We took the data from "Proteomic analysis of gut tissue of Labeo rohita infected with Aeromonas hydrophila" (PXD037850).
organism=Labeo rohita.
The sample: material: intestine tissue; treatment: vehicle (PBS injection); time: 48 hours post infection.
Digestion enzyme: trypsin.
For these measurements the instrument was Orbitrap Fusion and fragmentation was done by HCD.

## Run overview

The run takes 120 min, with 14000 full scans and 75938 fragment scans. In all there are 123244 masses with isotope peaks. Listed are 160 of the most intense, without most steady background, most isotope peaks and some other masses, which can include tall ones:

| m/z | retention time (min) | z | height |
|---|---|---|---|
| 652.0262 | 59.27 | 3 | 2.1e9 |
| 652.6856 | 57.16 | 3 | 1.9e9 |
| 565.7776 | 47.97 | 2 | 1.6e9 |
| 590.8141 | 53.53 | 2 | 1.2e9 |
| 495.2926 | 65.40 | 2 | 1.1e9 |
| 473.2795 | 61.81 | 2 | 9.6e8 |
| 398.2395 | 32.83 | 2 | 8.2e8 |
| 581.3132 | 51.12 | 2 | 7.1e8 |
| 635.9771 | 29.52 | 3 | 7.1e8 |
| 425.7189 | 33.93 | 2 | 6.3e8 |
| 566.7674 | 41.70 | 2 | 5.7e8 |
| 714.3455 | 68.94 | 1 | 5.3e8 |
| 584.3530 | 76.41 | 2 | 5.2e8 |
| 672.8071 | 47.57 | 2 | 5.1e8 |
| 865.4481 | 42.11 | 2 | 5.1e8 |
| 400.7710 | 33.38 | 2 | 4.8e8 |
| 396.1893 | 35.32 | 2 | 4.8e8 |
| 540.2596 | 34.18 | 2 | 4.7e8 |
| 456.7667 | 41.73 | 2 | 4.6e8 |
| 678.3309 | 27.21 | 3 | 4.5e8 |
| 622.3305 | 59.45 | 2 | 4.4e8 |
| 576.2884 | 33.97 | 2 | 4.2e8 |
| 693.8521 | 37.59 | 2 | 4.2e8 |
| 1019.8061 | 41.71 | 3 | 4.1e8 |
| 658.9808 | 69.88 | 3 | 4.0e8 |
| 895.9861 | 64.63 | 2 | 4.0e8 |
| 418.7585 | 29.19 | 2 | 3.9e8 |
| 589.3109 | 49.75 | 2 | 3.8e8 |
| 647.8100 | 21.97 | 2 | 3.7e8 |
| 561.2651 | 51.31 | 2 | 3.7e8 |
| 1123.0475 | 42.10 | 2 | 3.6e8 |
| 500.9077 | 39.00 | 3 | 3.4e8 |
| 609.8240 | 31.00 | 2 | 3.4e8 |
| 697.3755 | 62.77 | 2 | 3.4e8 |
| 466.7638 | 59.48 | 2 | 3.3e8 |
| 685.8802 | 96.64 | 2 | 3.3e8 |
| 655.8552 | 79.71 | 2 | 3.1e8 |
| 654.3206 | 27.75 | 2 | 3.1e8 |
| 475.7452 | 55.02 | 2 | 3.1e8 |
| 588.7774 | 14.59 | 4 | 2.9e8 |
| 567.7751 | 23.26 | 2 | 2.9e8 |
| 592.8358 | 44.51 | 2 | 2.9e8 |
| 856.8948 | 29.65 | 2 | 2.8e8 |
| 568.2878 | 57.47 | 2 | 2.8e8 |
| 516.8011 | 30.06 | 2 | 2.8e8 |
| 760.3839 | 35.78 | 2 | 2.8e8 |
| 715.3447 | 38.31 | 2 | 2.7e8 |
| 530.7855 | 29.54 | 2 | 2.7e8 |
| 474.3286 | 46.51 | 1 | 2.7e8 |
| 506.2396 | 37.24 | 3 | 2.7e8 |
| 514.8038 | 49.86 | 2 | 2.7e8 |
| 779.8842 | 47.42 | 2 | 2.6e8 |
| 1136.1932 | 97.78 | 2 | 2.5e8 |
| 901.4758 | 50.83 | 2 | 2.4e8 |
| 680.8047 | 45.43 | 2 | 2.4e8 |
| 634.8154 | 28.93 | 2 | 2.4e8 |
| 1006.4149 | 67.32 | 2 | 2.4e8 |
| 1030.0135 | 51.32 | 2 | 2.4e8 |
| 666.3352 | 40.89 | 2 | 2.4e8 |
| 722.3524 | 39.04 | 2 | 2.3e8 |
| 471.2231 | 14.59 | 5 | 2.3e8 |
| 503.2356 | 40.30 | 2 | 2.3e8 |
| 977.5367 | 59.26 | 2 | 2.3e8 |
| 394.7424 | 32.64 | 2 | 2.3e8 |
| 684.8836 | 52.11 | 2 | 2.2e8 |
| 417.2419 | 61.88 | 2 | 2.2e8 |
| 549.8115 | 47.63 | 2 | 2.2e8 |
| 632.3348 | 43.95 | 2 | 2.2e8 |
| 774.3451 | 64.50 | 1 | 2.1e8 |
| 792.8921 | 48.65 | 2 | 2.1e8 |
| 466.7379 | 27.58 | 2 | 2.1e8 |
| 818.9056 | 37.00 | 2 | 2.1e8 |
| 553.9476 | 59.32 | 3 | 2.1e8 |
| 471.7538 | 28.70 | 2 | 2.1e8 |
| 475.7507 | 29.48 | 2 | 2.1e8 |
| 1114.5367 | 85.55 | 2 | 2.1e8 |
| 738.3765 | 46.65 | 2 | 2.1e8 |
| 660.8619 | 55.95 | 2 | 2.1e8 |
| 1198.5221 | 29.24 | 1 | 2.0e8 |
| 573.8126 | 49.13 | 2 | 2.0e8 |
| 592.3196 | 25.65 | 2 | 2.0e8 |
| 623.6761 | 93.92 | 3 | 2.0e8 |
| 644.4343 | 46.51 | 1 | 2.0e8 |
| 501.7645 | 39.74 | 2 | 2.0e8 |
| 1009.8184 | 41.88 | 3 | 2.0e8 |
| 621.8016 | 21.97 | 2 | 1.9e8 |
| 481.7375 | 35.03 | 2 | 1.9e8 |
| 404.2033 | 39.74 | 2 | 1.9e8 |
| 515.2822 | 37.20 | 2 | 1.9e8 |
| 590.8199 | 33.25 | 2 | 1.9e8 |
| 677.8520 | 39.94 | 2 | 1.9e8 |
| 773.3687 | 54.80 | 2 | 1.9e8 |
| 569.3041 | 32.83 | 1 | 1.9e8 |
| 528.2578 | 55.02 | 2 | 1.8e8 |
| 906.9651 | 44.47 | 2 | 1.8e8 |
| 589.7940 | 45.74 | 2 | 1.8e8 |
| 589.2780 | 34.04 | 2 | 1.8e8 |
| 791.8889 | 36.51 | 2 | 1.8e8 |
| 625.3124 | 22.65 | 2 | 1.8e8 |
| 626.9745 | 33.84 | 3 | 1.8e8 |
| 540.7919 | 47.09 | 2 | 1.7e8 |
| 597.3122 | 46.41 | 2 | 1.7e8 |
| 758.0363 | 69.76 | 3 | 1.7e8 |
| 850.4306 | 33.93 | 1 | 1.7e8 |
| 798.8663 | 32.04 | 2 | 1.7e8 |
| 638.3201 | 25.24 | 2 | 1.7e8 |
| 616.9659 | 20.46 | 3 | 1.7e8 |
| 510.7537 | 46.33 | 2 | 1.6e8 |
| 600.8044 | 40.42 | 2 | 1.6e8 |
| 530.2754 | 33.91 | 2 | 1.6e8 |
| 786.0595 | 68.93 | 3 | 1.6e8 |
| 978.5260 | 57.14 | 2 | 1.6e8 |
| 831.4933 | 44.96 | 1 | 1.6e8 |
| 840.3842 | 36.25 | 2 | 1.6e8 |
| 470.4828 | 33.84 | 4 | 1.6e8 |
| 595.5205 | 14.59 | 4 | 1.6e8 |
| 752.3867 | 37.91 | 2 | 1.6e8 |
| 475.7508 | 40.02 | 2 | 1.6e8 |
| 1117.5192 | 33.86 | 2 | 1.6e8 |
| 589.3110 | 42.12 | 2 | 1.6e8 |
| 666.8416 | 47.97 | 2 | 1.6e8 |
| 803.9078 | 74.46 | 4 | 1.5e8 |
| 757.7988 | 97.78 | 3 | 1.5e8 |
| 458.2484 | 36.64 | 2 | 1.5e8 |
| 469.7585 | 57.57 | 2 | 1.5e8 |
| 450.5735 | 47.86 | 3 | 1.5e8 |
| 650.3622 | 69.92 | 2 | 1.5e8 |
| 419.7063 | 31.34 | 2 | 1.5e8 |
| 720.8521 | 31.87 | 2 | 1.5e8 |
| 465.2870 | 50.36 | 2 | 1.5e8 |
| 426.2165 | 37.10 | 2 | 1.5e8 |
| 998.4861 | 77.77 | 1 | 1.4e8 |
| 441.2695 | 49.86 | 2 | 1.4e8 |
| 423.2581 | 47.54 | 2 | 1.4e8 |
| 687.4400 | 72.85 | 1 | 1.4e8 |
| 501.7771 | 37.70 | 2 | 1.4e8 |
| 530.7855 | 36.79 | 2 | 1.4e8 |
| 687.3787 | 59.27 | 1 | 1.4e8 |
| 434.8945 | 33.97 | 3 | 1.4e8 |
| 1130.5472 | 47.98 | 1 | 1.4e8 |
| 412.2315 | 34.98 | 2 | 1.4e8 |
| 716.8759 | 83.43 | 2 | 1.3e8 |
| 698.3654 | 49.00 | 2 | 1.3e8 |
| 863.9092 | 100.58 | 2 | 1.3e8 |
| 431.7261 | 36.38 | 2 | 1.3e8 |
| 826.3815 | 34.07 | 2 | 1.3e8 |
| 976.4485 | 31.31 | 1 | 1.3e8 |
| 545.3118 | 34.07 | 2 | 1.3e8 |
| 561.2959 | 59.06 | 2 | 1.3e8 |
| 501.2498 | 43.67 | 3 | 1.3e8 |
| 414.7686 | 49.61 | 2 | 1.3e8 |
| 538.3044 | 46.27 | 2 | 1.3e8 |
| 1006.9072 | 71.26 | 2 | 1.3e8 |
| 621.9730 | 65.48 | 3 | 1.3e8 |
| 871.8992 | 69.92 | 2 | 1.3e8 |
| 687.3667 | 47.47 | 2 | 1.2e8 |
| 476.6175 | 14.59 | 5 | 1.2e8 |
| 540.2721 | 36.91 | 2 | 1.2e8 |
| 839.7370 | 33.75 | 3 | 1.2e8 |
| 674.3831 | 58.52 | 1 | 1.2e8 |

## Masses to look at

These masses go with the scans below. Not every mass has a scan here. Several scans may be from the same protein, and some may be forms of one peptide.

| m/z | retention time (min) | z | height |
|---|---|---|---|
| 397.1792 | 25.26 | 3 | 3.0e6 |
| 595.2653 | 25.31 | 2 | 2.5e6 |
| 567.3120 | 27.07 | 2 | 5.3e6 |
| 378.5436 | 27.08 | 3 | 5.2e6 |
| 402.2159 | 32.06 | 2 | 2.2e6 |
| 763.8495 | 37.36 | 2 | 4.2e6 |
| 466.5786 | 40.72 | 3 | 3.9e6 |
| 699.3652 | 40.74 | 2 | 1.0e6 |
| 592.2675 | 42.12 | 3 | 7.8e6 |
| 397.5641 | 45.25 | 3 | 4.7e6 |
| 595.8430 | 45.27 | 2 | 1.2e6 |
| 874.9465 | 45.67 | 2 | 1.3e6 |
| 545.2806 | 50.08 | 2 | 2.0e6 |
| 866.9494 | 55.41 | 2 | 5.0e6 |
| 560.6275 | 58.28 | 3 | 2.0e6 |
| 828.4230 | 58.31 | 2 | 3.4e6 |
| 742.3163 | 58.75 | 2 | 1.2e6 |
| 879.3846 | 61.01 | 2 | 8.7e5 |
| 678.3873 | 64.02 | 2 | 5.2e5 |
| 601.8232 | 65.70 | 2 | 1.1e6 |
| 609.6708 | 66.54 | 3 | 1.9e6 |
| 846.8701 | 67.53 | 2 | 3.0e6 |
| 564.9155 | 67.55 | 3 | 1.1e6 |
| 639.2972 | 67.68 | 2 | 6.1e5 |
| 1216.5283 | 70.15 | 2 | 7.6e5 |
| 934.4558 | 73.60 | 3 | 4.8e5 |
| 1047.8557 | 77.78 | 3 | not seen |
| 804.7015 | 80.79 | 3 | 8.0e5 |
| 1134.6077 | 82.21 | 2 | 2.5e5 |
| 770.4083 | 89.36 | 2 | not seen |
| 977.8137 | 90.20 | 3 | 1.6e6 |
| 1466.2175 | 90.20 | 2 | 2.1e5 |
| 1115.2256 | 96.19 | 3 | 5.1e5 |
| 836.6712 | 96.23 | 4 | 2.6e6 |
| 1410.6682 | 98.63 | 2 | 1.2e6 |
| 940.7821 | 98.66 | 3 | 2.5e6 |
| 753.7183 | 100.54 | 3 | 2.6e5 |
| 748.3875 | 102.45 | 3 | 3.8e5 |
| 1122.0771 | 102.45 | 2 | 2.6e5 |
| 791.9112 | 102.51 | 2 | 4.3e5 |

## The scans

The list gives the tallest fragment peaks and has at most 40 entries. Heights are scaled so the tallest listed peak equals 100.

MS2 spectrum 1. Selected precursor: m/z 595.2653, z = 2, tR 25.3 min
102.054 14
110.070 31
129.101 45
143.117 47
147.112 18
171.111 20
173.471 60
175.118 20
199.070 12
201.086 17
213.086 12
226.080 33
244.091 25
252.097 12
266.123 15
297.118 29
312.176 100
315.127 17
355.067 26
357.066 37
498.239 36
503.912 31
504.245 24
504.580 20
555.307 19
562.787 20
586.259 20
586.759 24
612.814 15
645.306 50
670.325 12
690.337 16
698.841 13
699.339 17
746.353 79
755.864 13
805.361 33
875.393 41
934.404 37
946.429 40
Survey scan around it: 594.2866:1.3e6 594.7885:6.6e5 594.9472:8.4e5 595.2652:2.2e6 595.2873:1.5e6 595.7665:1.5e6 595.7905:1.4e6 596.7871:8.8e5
Sequence: ENAETFADHR (confident)
From: Talin-1 isoform X1 (ROHU_010429, A0A498LW71)
Fragment assignments:
  102.054 a1
  110.070 Imm-H
  175.118 y1
  201.086 int AE
  226.080 b2-H2O
  244.091 b2
  297.118 b3-H2O
  312.176 y2
  315.127 b3
  498.239 y4
  586.259 parent-H2O²⁺
  586.759 parent-H2O²⁺ isotope
  645.306 y5
  746.353 y6
  875.393 y7
  946.429 y8

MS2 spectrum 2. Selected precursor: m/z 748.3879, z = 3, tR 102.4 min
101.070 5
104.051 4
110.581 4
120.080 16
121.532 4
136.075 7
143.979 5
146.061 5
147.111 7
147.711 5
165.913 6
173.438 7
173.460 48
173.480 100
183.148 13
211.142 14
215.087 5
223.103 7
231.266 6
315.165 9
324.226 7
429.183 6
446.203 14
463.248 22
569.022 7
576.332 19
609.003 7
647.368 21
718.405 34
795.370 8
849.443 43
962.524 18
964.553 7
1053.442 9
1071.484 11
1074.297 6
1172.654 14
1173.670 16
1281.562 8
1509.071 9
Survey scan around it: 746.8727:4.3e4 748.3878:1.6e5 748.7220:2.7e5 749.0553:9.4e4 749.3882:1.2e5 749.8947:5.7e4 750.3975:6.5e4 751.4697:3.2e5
Sequence: VSQMVSYFEPLIMAAIGTASK (confident)
From: Talin-1 isoform X1 (ROHU_010429, A0A498LW71)
Fragment assignments:
  101.070 Imm-Q
  104.051 Imm-M
  120.080 Imm-F
  136.075 Imm-Y
  147.111 y1
  183.148 int PL-CO
  211.142 int PL
  315.165 b3
  324.226 int PLI
  429.183 b4-NH3
  446.203 b4
  463.248 y5
  576.332 y6
  647.368 y7
  718.405 y8
  795.370 b7
  849.443 y9
  962.524 y10
  1071.484 b9
  1172.654 y12

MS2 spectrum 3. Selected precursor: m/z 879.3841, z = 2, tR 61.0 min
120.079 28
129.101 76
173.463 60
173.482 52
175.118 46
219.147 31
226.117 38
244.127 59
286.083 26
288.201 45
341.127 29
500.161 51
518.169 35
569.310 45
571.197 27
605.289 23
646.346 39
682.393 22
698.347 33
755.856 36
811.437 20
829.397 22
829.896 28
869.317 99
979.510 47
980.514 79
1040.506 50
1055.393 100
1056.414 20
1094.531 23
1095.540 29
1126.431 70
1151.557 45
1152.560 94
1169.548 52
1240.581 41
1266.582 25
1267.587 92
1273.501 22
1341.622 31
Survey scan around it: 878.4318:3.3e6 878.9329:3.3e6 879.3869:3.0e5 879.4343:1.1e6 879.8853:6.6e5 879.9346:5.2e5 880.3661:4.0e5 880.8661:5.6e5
Sequence: C(pyrocam)AAMTAENDEIGSHIR (leaning)
From: Talin-1 isoform X1 (ROHU_010429, A0A498LW71), if the peptide is right
Fragment assignments:
  175.118 y1
  286.083 b3
  288.201 y2
  500.161 b5-H2O
  518.169 b5
  569.310 y5
  571.197 b6-H2O
  682.393 y6
  811.437 y7
  1040.506 y9
  1169.548 y10
  1240.581 y11
  1341.622 y12

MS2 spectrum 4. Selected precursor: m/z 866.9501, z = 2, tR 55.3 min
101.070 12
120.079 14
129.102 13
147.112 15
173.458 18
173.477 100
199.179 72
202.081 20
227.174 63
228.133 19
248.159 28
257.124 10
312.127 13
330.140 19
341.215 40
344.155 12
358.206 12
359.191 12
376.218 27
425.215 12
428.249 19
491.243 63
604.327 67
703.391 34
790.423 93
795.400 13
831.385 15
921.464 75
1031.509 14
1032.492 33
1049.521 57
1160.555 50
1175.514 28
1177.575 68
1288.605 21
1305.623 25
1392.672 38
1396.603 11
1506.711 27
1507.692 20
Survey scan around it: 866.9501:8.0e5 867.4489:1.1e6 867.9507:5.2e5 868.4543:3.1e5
Sequence: ILNSQQQMSVLDQTK (confident)
From: Talin-1 isoform X1 (ROHU_010429, A0A498LW71)
Fragment assignments:
  101.070 Imm-Q
  129.102 y1-H2O
  147.112 y1
  199.179 a2
  202.081 int NS
  227.174 b2
  228.133 int LN
  248.159 y2
  257.124 int QQ
  312.127 int NSQ-H2O
  330.140 int NSQ
  341.215 b3
  344.155 int SQQ
  358.206 y3-H2O
  359.191 y3-NH3
  376.218 y3
  428.249 b4
  491.243 y4
  604.327 y5
  703.391 y6
  790.423 y7
  795.400 b7-NH3
  921.464 y8
  1031.509 y9-H2O
  1032.492 y9-NH3
  1049.521 y9
  1160.555 y10-NH3
  1177.575 y10
  1288.605 y11-NH3
  1305.623 y11
  1392.672 y12
  1506.711 y13

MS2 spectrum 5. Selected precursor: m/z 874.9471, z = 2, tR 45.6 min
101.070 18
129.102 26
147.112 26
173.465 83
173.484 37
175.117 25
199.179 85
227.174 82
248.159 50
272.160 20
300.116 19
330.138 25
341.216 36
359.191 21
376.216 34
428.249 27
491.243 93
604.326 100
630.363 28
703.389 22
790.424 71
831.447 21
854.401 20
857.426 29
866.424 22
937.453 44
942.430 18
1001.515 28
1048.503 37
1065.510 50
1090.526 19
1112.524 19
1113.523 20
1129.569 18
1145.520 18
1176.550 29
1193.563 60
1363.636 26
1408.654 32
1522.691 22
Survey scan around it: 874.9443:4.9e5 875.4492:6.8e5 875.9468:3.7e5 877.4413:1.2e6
Relative to scan 4, the neutral mass is about 15.99 Da heavier. Shared peaks include scan 4's b4, y1, y2, y3, y4, y5, y6 and y7. Shifted by that mass: scan 4's y8 to 937.453, y9 to 1065.510, y10 to 1193.563, y12 to 1408.654, y13 to 1522.691.
Sequence: ILNSQQQM(ox)SVLDQTK (confident)
From: Talin-1 isoform X1 (ROHU_010429, A0A498LW71)
Fragment assignments:
  101.070 Imm-Q
  129.102 y1-H2O
  147.112 y1
  199.179 a2
  227.174 b2
  248.159 y2
  330.138 int NSQ
  341.216 b3
  359.191 y3-NH3
  376.216 y3
  428.249 b4
  491.243 y4
  604.326 y5
  703.389 y6
  790.424 y7
  866.424 parent-NH3²⁺
  937.453 y8
  942.430 b8-NH3
  1001.515 y9-CH4SO
  1048.503 y9-NH3
  1065.510 y9
  1129.569 y10-CH4SO
  1176.550 y10-NH3
  1193.563 y10
  1408.654 y12
  1522.691 y13

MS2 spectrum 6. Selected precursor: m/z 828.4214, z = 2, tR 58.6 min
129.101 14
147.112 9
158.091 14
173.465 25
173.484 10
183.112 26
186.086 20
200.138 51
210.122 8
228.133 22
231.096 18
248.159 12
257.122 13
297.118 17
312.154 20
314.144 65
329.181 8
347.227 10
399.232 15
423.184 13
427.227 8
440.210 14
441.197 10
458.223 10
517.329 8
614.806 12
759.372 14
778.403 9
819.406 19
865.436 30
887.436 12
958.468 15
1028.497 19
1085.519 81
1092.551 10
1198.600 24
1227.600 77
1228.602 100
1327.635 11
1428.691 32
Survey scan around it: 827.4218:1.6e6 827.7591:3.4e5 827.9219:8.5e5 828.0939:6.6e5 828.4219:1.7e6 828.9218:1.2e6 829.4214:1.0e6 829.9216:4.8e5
Sequence: QVTELGYSC(cam)TGLVTK (confident)
From: Talin-1 isoform X1 (ROHU_010429, A0A498LW71)
Fragment assignments:
  129.101 y1-H2O
  147.112 y1
  200.138 a2
  210.122 b2-H2O
  228.133 b2
  231.096 int TE
  248.159 y2
  312.154 b3-NH3
  329.181 b3
  347.227 y3
  440.210 b4-H2O
  441.197 b4-NH3
  458.223 b4
  517.329 y5
  778.403 y7
  819.406 parent-H2O²⁺
  865.436 y8
  1028.497 y9
  1085.519 y10
  1198.600 y11
  1327.635 y12
  1428.691 y13

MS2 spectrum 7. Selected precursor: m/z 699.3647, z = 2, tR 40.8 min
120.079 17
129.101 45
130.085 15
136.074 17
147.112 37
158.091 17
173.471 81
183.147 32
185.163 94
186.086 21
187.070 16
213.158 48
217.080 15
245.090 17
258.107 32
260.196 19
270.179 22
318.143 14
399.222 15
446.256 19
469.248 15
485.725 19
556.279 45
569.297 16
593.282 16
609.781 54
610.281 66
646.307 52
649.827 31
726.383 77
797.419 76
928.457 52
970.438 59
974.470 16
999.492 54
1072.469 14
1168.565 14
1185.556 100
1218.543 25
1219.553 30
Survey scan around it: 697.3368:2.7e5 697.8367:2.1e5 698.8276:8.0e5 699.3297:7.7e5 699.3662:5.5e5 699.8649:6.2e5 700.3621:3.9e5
Sequence: VLGEAMAGISHNAK (confident)
From: Talin-1 isoform X1 (ROHU_010429, A0A498LW71)
Fragment assignments:
  129.101 y1-H2O
  130.085 y1-NH3
  147.112 y1
  158.091 int NA-CO
  185.163 a2
  186.086 int NA
  187.070 int GE
  213.158 b2
  258.107 int GEA
  270.179 b3
  399.222 b4
  469.248 y4
  556.279 y5
  593.282 y12²⁺
  649.827 y13²⁺
  726.383 y7
  797.419 y8
  928.457 y9
  999.492 y10
  1185.556 y12

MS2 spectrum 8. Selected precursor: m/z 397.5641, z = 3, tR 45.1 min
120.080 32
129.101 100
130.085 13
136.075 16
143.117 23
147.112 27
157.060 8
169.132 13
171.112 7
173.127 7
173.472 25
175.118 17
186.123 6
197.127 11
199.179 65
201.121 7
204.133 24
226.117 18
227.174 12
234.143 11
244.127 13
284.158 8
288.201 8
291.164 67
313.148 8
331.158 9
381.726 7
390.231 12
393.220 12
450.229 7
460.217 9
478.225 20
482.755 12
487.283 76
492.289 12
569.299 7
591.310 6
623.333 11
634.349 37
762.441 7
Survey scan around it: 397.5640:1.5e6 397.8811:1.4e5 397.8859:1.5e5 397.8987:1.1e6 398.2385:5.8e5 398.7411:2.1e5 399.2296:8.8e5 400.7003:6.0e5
Sequence: LLSDKFPVSGK (confident)
From: Talin-1 isoform X1 (ROHU_010429, A0A498LW71)
Fragment assignments:
  120.080 Imm-F
  129.101 y1-H2O
  130.085 y1-NH3
  147.112 y1
  169.132 int PV-CO
  173.127 int LS-CO
  186.123 y2-H2O
  197.127 int PV
  199.179 a2
  201.121 int LS
  204.133 y2
  227.174 b2
  244.127 int DK
  284.158 int PVS
  291.164 y3
  313.148 int SDK-H2O
  331.158 int SDK
  381.726 y7²⁺
  390.231 y4
  478.225 int SDKF
  482.755 y9²⁺
  487.283 y5
  634.349 y6
  762.441 y7

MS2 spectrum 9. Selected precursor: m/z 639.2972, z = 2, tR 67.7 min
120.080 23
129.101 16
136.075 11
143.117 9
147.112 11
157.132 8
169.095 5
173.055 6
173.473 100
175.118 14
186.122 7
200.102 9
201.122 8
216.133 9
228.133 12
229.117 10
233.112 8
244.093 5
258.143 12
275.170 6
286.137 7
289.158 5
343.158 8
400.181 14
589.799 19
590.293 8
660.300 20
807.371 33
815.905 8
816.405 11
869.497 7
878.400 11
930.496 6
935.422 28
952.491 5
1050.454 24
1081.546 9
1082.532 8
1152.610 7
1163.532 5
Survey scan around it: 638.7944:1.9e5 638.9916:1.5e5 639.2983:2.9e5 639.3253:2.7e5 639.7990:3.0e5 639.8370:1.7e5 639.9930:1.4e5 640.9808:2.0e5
Sequence: (carb)-ALDGAFNQENR (fairly confident)
From: Talin-1 isoform X1 (ROHU_010429, A0A498LW71)
Fragment assignments:
  120.080 Imm-F
  175.118 y1
  228.133 b2
  244.093 int DGA
  286.137 int LDG
  289.158 y2
  343.158 b3
  400.181 b4
  660.300 y5
  807.371 y6
  878.400 y7
  935.422 y8
  1050.454 y9
  1163.532 y10

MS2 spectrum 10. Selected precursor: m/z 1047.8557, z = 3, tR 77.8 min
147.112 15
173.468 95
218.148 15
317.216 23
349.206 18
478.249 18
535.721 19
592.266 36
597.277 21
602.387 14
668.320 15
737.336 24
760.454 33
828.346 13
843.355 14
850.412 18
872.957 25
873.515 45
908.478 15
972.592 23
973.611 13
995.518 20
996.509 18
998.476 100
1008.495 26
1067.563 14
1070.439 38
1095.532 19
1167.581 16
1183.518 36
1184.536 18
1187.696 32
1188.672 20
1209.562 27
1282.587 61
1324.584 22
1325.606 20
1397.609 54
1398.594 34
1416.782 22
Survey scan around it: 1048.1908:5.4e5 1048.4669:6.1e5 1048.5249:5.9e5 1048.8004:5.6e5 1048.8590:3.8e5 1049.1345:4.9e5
Sequence: HSIQMAC(cam)QNLVDPAC(cam)TQSQVLSAATIVAK (confident)
From: Talin-1 isoform X1 (ROHU_010429, A0A498LW71)
Fragment assignments:
  147.112 y1
  218.148 y2
  317.216 y3
  535.721 b9²⁺
  592.266 b10²⁺
  597.277 b5
  602.387 y6
  668.320 b6
  760.454 y8
  828.346 b7
  872.957 y17²⁺
  972.592 y10
  1070.439 b9
  1183.518 b10
  1187.696 y12
  1282.587 b11
  1397.609 b12
  1416.782 y14

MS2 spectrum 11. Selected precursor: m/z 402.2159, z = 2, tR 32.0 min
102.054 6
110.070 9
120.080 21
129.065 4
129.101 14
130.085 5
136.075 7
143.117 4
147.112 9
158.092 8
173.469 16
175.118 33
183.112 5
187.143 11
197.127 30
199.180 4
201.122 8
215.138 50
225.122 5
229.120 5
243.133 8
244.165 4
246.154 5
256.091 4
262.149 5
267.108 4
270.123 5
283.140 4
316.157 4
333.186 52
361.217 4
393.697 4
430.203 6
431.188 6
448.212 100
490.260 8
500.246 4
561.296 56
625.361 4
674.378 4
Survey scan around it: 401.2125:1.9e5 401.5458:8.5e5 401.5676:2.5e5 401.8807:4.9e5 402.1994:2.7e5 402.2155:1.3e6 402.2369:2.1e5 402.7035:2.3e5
Sequence: ELIDSAR (confident)
From: Talin-1 isoform X1 (ROHU_010429, A0A498LW71)
Fragment assignments:
  102.054 a1
  158.092 y1-NH3
  175.118 y1
  215.138 a2
  225.122 b2-H2O
  243.133 b2
  246.154 y2
  316.157 y3-NH3
  333.186 y3
  393.697 parent-NH3²⁺
  430.203 y4-H2O
  431.188 y4-NH3
  448.212 y4
  561.296 y5
  674.378 y6

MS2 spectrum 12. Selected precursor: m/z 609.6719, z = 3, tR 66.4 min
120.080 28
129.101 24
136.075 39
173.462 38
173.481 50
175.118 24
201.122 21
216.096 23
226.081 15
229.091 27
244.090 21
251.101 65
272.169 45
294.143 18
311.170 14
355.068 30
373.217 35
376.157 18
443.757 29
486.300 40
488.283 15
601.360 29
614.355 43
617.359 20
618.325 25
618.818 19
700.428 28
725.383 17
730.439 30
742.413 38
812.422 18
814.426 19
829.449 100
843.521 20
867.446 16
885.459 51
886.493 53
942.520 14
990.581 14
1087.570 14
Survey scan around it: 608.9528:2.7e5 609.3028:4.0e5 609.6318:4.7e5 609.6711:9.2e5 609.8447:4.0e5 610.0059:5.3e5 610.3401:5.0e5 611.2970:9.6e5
Sequence: EVDKASLAAISQQLTPR (confident)
From: Talin-1 isoform X1 (ROHU_010429, A0A498LW71)
Fragment assignments:
  175.118 y1
  201.122 a2
  216.096 int SQ
  272.169 y2
  373.217 y3
  486.300 y4
  614.355 y5
  725.383 b7-H2O
  742.413 y6
  812.422 y7-NH3
  814.426 b8
  829.449 y7
  867.446 b9-H2O
  885.459 b9
  942.520 y8

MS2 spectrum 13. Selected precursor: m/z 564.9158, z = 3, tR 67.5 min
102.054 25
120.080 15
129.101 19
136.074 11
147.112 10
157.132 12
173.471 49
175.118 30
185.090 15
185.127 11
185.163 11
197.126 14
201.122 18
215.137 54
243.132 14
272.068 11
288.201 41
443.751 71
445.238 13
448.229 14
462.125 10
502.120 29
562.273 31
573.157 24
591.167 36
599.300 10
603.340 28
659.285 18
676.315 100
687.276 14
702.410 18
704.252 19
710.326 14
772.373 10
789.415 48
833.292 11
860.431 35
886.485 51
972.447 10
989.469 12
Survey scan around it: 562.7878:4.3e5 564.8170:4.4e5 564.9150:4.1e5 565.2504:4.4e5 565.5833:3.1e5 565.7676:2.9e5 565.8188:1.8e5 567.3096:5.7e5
Sequence: EC(cam)DDAIEALNNC(cam)IR (confident)
From: Talin-1 isoform X1 (ROHU_010429, A0A498LW71)
Fragment assignments:
  102.054 a1
  157.132 int AI-CO
  175.118 y1
  185.127 int AI
  215.137 int IE-CO
  243.132 int IE
  272.068 b2-H2O
  288.201 y2
  448.229 y3
  462.125 int C(cam)DDA
  502.120 b4-H2O
  562.273 y4
  573.157 b5-H2O
  591.167 b5
  659.285 y5-NH3
  676.315 y5
  704.252 b6
  772.373 y6-NH3
  833.292 b7
  860.431 y7
  972.447 y8-NH3
  989.469 y8

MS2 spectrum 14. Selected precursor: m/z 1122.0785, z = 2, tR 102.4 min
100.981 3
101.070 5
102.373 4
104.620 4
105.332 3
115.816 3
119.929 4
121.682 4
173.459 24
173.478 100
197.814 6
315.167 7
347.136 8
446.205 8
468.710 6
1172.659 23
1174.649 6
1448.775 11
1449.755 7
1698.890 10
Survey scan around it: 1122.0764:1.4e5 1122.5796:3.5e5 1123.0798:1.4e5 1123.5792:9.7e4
The same neutral mass as scan 2, at another charge and at about the same time. The peaks in common include scan 2's b3, b4 and y12.
Sequence: VSQMVSYFEPLIMAAIGTASK (fairly confident)
From: Talin-1 isoform X1 (ROHU_010429, A0A498LW71)
Fragment assignments:
  101.070 Imm-Q
  315.167 b3
  347.136 int SQM
  446.205 b4
  1172.659 y12
  1448.775 y14
  1698.890 y16

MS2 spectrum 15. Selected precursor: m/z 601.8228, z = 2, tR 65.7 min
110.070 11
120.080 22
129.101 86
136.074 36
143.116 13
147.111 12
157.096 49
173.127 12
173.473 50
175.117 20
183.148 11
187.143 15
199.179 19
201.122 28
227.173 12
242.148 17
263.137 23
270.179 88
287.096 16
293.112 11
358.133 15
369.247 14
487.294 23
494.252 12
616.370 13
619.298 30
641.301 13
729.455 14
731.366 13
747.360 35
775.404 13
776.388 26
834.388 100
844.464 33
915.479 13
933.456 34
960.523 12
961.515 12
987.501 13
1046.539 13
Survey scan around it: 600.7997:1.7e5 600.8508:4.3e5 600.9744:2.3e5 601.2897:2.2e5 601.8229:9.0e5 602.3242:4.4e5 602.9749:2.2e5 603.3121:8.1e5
Sequence: (carb)-LLVSGAGASQEK (fairly confident)
From: Talin-1 isoform X1 (ROHU_010429, A0A498LW71)
Fragment assignments:
  129.101 a1
  147.111 y1
  157.096 b1
  270.179 b2
  369.247 b3
  619.298 y6
  747.360 y8
  834.388 y9
  933.456 y10
  1046.539 y11

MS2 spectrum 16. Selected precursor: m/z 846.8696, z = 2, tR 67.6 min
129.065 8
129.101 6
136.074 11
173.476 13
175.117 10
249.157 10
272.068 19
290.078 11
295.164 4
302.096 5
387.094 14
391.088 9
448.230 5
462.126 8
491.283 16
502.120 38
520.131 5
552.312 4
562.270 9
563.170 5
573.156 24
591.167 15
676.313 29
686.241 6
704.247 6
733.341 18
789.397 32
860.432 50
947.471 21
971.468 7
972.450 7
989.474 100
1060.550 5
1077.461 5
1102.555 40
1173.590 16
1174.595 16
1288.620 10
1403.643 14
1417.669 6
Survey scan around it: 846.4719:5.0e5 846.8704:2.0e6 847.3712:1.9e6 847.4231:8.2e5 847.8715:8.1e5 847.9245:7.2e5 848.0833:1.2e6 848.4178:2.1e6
The same neutral mass as scan 13, in a different charge state and at about the same time. The peaks in common include that scan's b5, b6, y1, y3, y4, y5, y7 and y8.
Sequence: EC(cam)DDAIEALNNC(cam)IR (confident)
From: Talin-1 isoform X1 (ROHU_010429, A0A498LW71)
Fragment assignments:
  175.117 y1
  272.068 b2-H2O
  290.078 b2
  302.096 int DDA
  387.094 b3-H2O
  391.088 int C(cam)DD
  448.230 y3
  462.126 int C(cam)DDA
  502.120 b4-H2O
  520.131 b4
  562.270 y4
  563.170 a5
  573.156 b5-H2O
  591.167 b5
  676.313 y5
  686.241 b6-H2O
  704.247 b6
  789.397 y6
  860.432 y7
  971.468 y8-H2O
  972.450 y8-NH3
  989.474 y8
  1102.555 y9
  1173.590 y10
  1174.595 y10 isotope
  1288.620 y11
  1403.643 y12

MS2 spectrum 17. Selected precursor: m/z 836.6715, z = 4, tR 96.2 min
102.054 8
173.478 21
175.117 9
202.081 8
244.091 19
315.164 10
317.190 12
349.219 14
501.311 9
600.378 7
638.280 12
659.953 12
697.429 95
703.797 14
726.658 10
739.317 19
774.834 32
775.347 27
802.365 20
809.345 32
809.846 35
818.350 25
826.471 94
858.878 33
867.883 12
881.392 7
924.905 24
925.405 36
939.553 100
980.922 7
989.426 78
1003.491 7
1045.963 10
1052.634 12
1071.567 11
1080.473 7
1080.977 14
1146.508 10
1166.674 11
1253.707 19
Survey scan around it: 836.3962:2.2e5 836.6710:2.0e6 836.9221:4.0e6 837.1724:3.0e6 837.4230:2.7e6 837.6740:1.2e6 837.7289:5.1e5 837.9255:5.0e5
Sequence: DDISHEALHEQMAASVNEISNLIEPVAIAAR (confident)
From: Talin-1 isoform X1 (ROHU_010429, A0A498LW71)
Fragment assignments:
  102.054 Imm-E
  175.117 y1
  202.081 int SN
  244.091 int NE
  315.164 int ISN
  317.190 y3
  349.219 y7²⁺
  501.311 y5
  600.378 y6
  638.280 b11²⁺
  659.953 b18³⁺
  697.429 y7
  703.797 b12²⁺
  726.658 b20³⁺
  739.317 b13²⁺
  774.834 b14²⁺
  802.365 b22³⁺
  809.345 b15-H2O²⁺
  809.846 b15-H2O²⁺ isotope
  818.350 b15²⁺
  826.471 y8
  858.878 b16-H2O²⁺
  867.883 b16²⁺
  881.392 b8
  924.905 b17²⁺
  925.405 b17²⁺ isotope
  939.553 y9
  989.426 b18²⁺
  1045.963 b19²⁺
  1052.634 y10
  1080.473 b20-H2O²⁺
  1080.977 b20-NH3²⁺
  1146.508 b21²⁺
  1166.674 y11
  1253.707 y12

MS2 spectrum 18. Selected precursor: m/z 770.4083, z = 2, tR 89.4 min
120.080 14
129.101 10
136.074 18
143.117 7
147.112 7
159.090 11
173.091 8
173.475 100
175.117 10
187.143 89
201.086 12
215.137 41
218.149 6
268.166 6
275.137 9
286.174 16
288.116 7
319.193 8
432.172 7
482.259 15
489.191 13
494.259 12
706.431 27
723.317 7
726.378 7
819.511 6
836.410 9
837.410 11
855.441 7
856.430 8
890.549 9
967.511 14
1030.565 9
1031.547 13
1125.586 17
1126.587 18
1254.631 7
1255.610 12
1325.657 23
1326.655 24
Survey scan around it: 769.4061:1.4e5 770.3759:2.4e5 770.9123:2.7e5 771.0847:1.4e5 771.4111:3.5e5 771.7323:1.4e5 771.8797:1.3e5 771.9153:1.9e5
Sequence: TLAESALQMLYTAK (confident)
From: Talin-1 isoform X1 (ROHU_010429, A0A498LW71)
Fragment assignments:
  129.101 y1-H2O
  136.074 Imm-Y
  147.112 y1
  173.091 int TA
  187.143 a2
  201.086 int AE
  215.137 b2
  218.149 y2
  268.166 b3-H2O
  286.174 b3
  288.116 int AES
  319.193 y3
  482.259 y4
  726.378 y6
  837.410 y7-NH3
  967.511 y8
  1125.586 y10
  1126.587 y10 isotope
  1254.631 y11
  1325.657 y12
  1326.655 y12 isotope

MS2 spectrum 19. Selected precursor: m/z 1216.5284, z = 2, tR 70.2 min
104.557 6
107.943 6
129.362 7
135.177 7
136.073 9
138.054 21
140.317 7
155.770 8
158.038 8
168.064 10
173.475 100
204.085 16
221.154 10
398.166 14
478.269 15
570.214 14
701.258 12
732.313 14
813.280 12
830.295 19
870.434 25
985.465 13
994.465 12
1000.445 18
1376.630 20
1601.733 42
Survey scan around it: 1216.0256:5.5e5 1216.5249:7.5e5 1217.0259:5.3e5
Sequence: MEDGPGNEPEGSFVDYQTTMVK isolated at M+1 (tentative)
From: Talin-1 isoform X1 (ROHU_010429, A0A498LW71), if the peptide is right
Fragment assignments:
  136.073 Imm-Y
  398.166 int PGNE
  478.269 y4
  701.258 b7
  813.280 b8-NH3
  830.295 b8
  870.434 y7
  985.465 y8
  1601.733 y14

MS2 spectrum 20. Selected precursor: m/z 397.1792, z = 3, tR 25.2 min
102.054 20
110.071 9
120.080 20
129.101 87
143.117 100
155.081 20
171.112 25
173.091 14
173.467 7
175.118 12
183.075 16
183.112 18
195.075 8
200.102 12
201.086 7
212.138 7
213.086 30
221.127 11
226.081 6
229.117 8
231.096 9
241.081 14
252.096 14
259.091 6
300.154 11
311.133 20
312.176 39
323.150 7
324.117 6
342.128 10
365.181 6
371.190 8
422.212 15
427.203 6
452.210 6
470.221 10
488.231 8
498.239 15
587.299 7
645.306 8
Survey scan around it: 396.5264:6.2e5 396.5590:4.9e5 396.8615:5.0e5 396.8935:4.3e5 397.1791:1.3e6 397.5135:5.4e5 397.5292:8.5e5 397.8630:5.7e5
Same neutral mass as scan 1, at another charge and at about the same time. The peaks in common include scan 1's y1, y2, y4 and y5.
Sequence: ENAETFADHR (confident)
From: Talin-1 isoform X1 (ROHU_010429, A0A498LW71)
Fragment assignments:
  102.054 a1
  110.071 Imm-H
  120.080 Imm-F
  175.118 y1
  226.081 b2-H2O
  312.176 y2
  427.203 y3
  498.239 y4
  645.306 y5

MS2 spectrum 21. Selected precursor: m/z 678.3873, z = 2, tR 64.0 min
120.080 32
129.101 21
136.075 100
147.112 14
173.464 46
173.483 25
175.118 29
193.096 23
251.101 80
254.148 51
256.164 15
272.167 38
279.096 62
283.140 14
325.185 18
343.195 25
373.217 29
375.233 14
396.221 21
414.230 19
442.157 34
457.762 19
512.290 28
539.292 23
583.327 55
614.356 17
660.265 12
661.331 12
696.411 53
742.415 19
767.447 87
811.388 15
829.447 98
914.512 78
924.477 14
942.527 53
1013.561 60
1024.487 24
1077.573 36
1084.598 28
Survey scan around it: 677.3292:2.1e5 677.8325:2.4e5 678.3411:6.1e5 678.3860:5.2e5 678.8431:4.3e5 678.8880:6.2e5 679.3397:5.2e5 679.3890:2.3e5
Relative to scan 12, the neutral mass is about 471.23 Da lighter. The peaks in common include that scan's y1, y2, y3, y7 and y8. Moved by the same mass: that scan's b8 to 343.195 (b4 here), b9 to 414.230 (b5 here).
Sequence: ASLAAISQQLTPR (confident)
From: Talin-1 isoform X1 (ROHU_010429, A0A498LW71)
Fragment assignments:
  175.118 y1
  254.148 b3-H2O
  256.164 int LAA
  272.167 y2
  325.185 b4-H2O
  343.195 b4
  373.217 y3
  396.221 b5-H2O
  414.230 b5
  614.356 b7
  742.415 b8
  829.447 y7
  942.527 y8
  1013.561 y9
  1084.598 b11

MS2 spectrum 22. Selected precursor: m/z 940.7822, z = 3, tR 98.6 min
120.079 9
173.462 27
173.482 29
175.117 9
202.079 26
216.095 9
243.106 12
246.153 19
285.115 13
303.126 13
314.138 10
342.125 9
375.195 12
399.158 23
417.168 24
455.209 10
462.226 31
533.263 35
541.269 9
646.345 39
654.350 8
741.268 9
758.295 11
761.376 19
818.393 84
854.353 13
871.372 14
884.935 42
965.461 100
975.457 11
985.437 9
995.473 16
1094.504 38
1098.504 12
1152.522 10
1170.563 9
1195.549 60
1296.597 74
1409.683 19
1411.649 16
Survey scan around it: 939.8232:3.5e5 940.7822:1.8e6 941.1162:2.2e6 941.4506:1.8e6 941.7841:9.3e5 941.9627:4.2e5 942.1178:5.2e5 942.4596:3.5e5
Sequence: SNTNPDELGGLANQLTTEFGDLASEAR (confident)
From: Talin-1 isoform X1 (ROHU_010429, A0A498LW71)
Fragment assignments:
  120.079 Imm-F
  175.117 y1
  202.079 b2
  216.095 int NT
  243.106 int NQ
  246.153 y2
  285.115 b3-H2O
  303.126 b3
  342.125 int PDE
  375.195 y3
  399.158 b4-H2O
  417.168 b4
  455.209 int PDEL
  462.226 y4
  533.263 y5
  646.345 y6
  741.268 b7-NH3
  758.295 b7
  761.376 y7
  818.393 y8
  854.353 b8-NH3
  871.372 b8
  965.461 y9
  975.457 y19²⁺
  1094.504 y10
  1098.504 b11
  1152.522 b12-NH3
  1195.549 y11
  1296.597 y12
  1409.683 y13
  1411.649 b14

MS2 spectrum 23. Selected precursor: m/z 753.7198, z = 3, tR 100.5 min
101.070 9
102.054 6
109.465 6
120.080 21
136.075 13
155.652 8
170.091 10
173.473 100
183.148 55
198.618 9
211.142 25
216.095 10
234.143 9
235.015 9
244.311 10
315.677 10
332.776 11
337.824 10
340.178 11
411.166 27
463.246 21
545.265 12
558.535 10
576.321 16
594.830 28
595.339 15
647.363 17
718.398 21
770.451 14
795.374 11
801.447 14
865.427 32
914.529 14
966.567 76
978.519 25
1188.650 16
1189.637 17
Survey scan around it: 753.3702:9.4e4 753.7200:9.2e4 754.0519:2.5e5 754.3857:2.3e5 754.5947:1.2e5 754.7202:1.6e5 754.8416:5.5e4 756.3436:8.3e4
Compared with scan 2, this peptide measures about 16.00 Da heavier. Shared peaks include that scan's b7, y5, y6, y7 and y8. Moved by the same mass: that scan's y9 to 865.427, y10 to 978.519, y12 to 1188.650.
Sequence: VSQMVSYFEPLIM(ox)AAIGTASK (fairly confident)
From: Talin-1 isoform X1 (ROHU_010429, A0A498LW71)
Fragment assignments:
  101.070 Imm-Q
  102.054 Imm-E
  120.080 Imm-F
  136.075 Imm-Y
  234.143 y2
  315.677 y7-NH3²⁺
  463.246 y5
  545.265 b5
  576.321 y6
  594.830 y12²⁺
  647.363 y7
  718.398 y8
  795.374 b7
  865.427 y9
  978.519 y10
  1188.650 y12

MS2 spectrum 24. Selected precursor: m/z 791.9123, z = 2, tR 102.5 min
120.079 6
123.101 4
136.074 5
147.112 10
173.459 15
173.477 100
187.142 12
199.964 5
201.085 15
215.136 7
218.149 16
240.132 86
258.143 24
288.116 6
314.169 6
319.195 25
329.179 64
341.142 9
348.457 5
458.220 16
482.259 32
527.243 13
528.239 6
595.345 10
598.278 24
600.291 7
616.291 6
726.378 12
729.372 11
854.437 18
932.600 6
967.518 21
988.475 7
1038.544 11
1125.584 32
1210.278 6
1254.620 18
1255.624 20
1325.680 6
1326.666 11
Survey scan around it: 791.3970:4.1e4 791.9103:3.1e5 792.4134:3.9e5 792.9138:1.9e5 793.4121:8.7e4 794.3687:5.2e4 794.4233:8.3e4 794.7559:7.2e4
Compared with scan 18, this peptide measures about 43.01 Da heavier. The peaks in common include that scan's y2, y3, y4, y6, y8, y10, y11 and y12. Shifted by that mass: scan 18's b2 to 258.143, b3 to 329.179.
Sequence: (carb)-TLAESALQMLYTAK (fairly confident)
From: Talin-1 isoform X1 (ROHU_010429, A0A498LW71)
Fragment assignments:
  136.074 Imm-Y
  147.112 y1
  201.085 int AE
  218.149 y2
  240.132 b2-H2O
  258.143 b2
  288.116 int AES
  314.169 int LAE
  319.195 y3
  329.179 b3
  458.220 b4
  482.259 y4
  527.243 b5-H2O
  595.345 y5
  598.278 b6-H2O
  616.291 b6
  726.378 y6
  729.372 b7
  854.437 y7
  967.518 y8
  988.475 b9
  1038.544 y9
  1125.584 y10
  1254.620 y11
  1255.624 y11 isotope
  1325.680 y12

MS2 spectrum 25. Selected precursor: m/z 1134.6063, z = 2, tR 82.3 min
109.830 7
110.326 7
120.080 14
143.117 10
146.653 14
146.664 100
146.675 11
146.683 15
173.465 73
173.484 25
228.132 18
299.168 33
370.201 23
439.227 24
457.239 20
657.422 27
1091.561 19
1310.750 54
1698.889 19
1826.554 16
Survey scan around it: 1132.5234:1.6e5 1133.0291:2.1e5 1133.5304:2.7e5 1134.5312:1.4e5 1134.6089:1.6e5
Sequence: (cam)-LGAASLGSEDPETQVVLINAVK (tentative)
From: Talin-1 isoform X1 (ROHU_010429, A0A498LW71), if the peptide is right
Fragment assignments:
  143.117 a1
  228.132 b2
  299.168 b3
  370.201 b4
  439.227 b5-H2O
  457.239 b5
  657.422 y6
  1310.750 y12
  1698.889 y16

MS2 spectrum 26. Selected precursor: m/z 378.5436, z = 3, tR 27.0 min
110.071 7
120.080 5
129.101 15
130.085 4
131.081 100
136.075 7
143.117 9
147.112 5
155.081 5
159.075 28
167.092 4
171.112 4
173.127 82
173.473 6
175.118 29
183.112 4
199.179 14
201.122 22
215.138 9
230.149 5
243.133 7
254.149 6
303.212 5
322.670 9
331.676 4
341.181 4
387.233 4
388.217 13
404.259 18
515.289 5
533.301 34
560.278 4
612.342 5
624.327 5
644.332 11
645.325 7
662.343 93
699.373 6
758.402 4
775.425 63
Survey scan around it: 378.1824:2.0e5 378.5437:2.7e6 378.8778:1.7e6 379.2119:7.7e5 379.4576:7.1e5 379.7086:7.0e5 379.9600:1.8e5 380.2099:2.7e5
Sequence: SASLIEETKR (confident)
From: Talin-1 isoform X1 (ROHU_010429, A0A498LW71)
Fragment assignments:
  131.081 a2
  159.075 b2
  173.127 int SL-CO
  175.118 y1
  183.112 int SL-H2O
  201.122 int SL
  215.138 int IE-CO
  230.149 int TK
  243.133 int IE
  303.212 y2
  322.670 y5-H2O²⁺
  331.676 y5²⁺
  341.181 b4-H2O
  387.233 y3-NH3
  388.217 y6²⁺
  404.259 y3
  515.289 y4-H2O
  533.301 y4
  644.332 y5-H2O
  662.343 y5
  758.402 y6-NH3
  775.425 y6

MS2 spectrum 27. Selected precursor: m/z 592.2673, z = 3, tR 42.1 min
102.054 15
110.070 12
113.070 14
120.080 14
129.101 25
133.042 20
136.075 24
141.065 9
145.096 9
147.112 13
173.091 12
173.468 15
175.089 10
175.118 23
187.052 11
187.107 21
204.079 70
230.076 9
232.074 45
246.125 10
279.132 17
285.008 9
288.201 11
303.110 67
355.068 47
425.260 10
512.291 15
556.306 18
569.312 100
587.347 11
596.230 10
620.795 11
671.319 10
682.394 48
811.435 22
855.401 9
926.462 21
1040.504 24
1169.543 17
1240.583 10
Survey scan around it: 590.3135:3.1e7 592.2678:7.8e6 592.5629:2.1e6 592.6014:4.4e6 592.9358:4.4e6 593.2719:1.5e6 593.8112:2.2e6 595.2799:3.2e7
Sequence: C(cam)AAMTAENDEIGSHIR (confident)
From: Talin-1 isoform X1 (ROHU_010429, A0A498LW71)
Fragment assignments:
  102.054 Imm-E
  110.070 Imm-H
  133.042 a1
  145.096 int TA-CO
  173.091 int TA
  175.118 y1
  204.079 a2
  230.076 int ND
  232.074 b2
  288.201 y2
  303.110 b3
  425.260 y3
  512.291 y4
  569.312 y5
  620.795 y11²⁺
  671.319 y12²⁺
  682.394 y6
  811.435 y7
  926.462 y8
  1040.504 y9
  1169.543 y10
  1240.583 y11

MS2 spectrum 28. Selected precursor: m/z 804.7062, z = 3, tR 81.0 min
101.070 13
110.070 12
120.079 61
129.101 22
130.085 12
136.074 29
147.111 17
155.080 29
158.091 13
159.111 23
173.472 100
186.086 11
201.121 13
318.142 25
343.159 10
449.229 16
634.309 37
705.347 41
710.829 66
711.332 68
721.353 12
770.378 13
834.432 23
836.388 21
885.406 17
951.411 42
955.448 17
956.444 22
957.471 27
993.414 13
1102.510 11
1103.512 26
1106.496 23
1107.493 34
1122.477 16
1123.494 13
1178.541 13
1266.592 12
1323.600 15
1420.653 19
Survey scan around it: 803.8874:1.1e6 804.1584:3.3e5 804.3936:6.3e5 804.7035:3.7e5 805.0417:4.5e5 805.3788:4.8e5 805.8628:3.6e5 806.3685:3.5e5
Sequence: FGQDFNHFLQAGVDMAGQSQSK (fairly confident)
From: Talin-1 isoform X1 (ROHU_010429, A0A498LW71)
Fragment assignments:
  101.070 Imm-Q
  110.070 Imm-H
  120.079 Imm-F
  129.101 y1-H2O
  130.085 y1-NH3
  147.111 y1
  343.159 int AGVD
  449.229 y4
  634.309 y6
  705.347 y7
  836.388 y8
  951.411 y9
  993.414 b8
  1106.496 b9
  1107.493 y11
  1178.541 y12

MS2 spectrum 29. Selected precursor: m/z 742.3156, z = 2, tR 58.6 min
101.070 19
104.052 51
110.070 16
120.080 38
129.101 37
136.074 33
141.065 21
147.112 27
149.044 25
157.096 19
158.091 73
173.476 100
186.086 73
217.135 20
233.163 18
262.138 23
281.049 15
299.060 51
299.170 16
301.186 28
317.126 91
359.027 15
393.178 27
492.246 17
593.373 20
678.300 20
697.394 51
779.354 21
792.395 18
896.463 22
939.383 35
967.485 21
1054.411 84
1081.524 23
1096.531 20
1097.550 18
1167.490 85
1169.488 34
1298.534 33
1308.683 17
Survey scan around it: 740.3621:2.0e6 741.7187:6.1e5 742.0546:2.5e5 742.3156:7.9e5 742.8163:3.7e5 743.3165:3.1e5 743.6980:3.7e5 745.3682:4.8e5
Sequence: NAMLDC(cam)TADVMDK (confident)
From: Talin-1 isoform X1 (ROHU_010429, A0A498LW71)
Fragment assignments:
  104.052 Imm-M
  129.101 y1-H2O
  147.112 y1
  158.091 a2
  186.086 b2
  262.138 y2
  317.126 b3
  393.178 y3
  492.246 y4
  779.354 y7
  939.383 y8
  1054.411 y9
  1167.490 y10
  1298.534 y11

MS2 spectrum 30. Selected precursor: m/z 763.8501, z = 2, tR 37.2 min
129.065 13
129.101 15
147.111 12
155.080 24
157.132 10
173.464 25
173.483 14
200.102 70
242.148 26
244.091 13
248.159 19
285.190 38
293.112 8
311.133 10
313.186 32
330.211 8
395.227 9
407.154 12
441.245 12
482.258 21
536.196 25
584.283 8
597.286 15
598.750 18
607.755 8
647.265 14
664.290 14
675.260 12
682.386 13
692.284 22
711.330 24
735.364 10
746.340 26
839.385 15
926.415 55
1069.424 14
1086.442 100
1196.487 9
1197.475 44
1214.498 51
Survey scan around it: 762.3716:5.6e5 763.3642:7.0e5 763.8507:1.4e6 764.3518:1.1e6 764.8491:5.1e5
Sequence: AGALQC(cam)SQNDSFTK (confident)
From: Talin-1 isoform X1 (ROHU_010429, A0A498LW71)
Fragment assignments:
  129.065 b2
  129.101 y1-H2O
  147.111 y1
  200.102 b3
  242.148 int LQ
  248.159 y2
  285.190 a4
  313.186 b4
  395.227 y3
  441.245 b5
  482.258 y4
  597.286 y5
  598.750 y10-H2O²⁺
  607.755 y10²⁺
  664.290 y11²⁺
  711.330 y6
  839.385 y7
  926.415 y8
  1069.424 y9-NH3
  1086.442 y9
  1196.487 y10-H2O
  1197.475 y10-NH3
  1214.498 y10

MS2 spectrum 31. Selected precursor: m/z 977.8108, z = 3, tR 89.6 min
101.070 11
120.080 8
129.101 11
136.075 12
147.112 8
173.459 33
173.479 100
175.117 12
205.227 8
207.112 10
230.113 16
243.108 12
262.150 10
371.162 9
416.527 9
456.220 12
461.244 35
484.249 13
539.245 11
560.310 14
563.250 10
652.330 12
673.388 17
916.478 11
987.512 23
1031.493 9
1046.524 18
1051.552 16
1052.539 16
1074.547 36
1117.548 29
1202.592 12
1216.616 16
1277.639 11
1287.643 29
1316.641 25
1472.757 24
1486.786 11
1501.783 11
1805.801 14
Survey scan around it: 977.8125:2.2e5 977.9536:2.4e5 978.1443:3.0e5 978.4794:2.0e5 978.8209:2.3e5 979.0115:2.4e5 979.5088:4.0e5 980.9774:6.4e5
Sequence: SFQEAQANLNEAAAGLNQSANELVQASR (fairly confident)
From: Talin-1 isoform X1 (ROHU_010429, A0A498LW71)
Fragment assignments:
  101.070 Imm-Q
  120.080 Imm-F
  175.117 y1
  207.112 a2
  262.150 y2
  461.244 y4
  560.310 y5
  563.250 b5
  673.388 y6
  916.478 y8
  987.512 y9
  1074.547 y10
  1202.592 y11
  1316.641 y12

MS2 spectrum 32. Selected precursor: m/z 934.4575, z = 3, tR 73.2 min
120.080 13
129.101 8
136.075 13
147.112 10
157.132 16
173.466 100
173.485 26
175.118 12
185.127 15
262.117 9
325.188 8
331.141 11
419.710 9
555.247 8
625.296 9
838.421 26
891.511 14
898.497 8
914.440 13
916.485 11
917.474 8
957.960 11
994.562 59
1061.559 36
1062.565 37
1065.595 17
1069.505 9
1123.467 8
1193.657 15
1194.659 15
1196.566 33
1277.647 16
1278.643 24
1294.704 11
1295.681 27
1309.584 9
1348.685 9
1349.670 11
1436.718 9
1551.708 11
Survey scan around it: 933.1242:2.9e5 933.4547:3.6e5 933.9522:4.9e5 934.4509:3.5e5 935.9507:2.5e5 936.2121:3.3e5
Sequence: ALC(cam)GLTEAASQGAYLVGVSDPNSHAGQK (tentative)
From: Talin-1 isoform X1 (ROHU_010429, A0A498LW71), if the peptide is right
Fragment assignments:
  129.101 y1-H2O
  136.075 Imm-Y
  147.112 y1
  157.132 a2
  185.127 b2
  331.141 int LC(cam)G
  419.710 y8²⁺
  838.421 y8
  914.440 y18²⁺
  957.960 y19²⁺
  1196.566 y12
Probable second peptide in the scan: EVEDVTGAAPGAPALEALR, 2+, precursor 933.48. Ions: y1 175.118, y10 994.562, y11 1065.595, y13 1193.657, y14 1294.704

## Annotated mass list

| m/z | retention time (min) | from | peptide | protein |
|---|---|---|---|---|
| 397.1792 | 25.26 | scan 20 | ENAETFADHR | Talin-1 isoform X1 (A0A498LW71) |
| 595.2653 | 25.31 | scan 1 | ENAETFADHR | Talin-1 isoform X1 (A0A498LW71) |
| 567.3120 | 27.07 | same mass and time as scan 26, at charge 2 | SASLIEETKR | Talin-1 isoform X1 (A0A498LW71) |
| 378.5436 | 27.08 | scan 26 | SASLIEETKR | Talin-1 isoform X1 (A0A498LW71) |
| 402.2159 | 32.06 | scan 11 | ELIDSAR | Talin-1 isoform X1 (A0A498LW71) |
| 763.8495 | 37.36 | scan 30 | AGALQC(cam)SQNDSFTK | Talin-1 isoform X1 (A0A498LW71) |
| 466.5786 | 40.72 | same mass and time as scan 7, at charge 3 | VLGEAMAGISHNAK | Talin-1 isoform X1 (A0A498LW71) |
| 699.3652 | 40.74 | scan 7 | VLGEAMAGISHNAK | Talin-1 isoform X1 (A0A498LW71) |
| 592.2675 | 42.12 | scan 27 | C(cam)AAMTAENDEIGSHIR | Talin-1 isoform X1 (A0A498LW71) |
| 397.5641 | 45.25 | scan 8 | LLSDKFPVSGK | Talin-1 isoform X1 (A0A498LW71) |
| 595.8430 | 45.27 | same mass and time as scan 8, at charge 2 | LLSDKFPVSGK | Talin-1 isoform X1 (A0A498LW71) |
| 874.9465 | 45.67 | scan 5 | ILNSQQQM(ox)SVLDQTK | Talin-1 isoform X1 (A0A498LW71) |
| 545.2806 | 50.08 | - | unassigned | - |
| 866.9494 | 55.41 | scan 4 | ILNSQQQMSVLDQTK | Talin-1 isoform X1 (A0A498LW71) |
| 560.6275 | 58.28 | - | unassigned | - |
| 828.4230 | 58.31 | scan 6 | QVTELGYSC(cam)TGLVTK | Talin-1 isoform X1 (A0A498LW71) |
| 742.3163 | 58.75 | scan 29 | NAMLDC(cam)TADVMDK | Talin-1 isoform X1 (A0A498LW71) |
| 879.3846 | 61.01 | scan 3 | C(pyrocam)AAMTAENDEIGSHIR (uncertain) | Talin-1 isoform X1 (A0A498LW71), if the peptide is right |
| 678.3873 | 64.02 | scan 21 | ASLAAISQQLTPR | Talin-1 isoform X1 (A0A498LW71) |
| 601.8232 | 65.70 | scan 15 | (carb)-LLVSGAGASQEK | Talin-1 isoform X1 (A0A498LW71) |
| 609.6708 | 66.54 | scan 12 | EVDKASLAAISQQLTPR | Talin-1 isoform X1 (A0A498LW71) |
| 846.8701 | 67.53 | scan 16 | EC(cam)DDAIEALNNC(cam)IR | Talin-1 isoform X1 (A0A498LW71) |
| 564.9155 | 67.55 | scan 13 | EC(cam)DDAIEALNNC(cam)IR | Talin-1 isoform X1 (A0A498LW71) |
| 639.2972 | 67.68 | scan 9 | (carb)-ALDGAFNQENR | Talin-1 isoform X1 (A0A498LW71) |
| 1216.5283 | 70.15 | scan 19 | MEDGPGNEPEGSFVDYQTTMVK isolated at M+1 (uncertain) | Talin-1 isoform X1 (A0A498LW71), if the peptide is right |
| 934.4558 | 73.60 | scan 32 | ALC(cam)GLTEAASQGAYLVGVSDPNSHAGQK (uncertain) | Talin-1 isoform X1 (A0A498LW71), if the peptide is right |
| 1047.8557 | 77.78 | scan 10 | HSIQMAC(cam)QNLVDPAC(cam)TQSQVLSAATIVAK | Talin-1 isoform X1 (A0A498LW71) |
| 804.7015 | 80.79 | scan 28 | FGQDFNHFLQAGVDMAGQSQSK | Talin-1 isoform X1 (A0A498LW71) |
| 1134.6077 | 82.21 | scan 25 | (cam)-LGAASLGSEDPETQVVLINAVK (only a guess) | Talin-1 isoform X1 (A0A498LW71), if the peptide is right |
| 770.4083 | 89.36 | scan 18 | TLAESALQMLYTAK | Talin-1 isoform X1 (A0A498LW71) |
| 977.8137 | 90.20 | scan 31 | SFQEAQANLNEAAAGLNQSANELVQASR | Talin-1 isoform X1 (A0A498LW71) |
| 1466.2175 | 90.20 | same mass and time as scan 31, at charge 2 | SFQEAQANLNEAAAGLNQSANELVQASR | Talin-1 isoform X1 (A0A498LW71) |
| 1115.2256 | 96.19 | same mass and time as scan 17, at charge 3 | DDISHEALHEQMAASVNEISNLIEPVAIAAR | Talin-1 isoform X1 (A0A498LW71) |
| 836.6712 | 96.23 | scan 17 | DDISHEALHEQMAASVNEISNLIEPVAIAAR | Talin-1 isoform X1 (A0A498LW71) |
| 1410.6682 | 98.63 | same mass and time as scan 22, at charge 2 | SNTNPDELGGLANQLTTEFGDLASEAR | Talin-1 isoform X1 (A0A498LW71) |
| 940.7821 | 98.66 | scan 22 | SNTNPDELGGLANQLTTEFGDLASEAR | Talin-1 isoform X1 (A0A498LW71) |
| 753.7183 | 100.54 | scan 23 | VSQMVSYFEPLIM(ox)AAIGTASK | Talin-1 isoform X1 (A0A498LW71) |
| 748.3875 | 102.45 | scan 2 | VSQMVSYFEPLIMAAIGTASK | Talin-1 isoform X1 (A0A498LW71) |
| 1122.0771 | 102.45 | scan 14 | VSQMVSYFEPLIMAAIGTASK | Talin-1 isoform X1 (A0A498LW71) |
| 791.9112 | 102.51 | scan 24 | (carb)-TLAESALQMLYTAK | Talin-1 isoform X1 (A0A498LW71) |

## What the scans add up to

- Scans 1, 2, 4, 5, 6, 7, 8, 9, 10, 11, 12, 13, 14, 15, 16, 17, 18, 20, 21, 22, 23, 24, 26, 27, 28, 29, 30 and 31: 22 peptides of Talin-1 isoform X1 (ROHU_010429, A0A498LW71). These scans cover residues 1109-1131, 1207-1245, 1258-1279, 1359-1372, 1429-1457, 1502-1512, 1617-1678, 1688-1737, 1831-1873, 1875-1903, 1905-1911, 1963-1972 and 1988-1999 of its 2491 residues. Scans 3, 19, 25 and 32 may belong here too.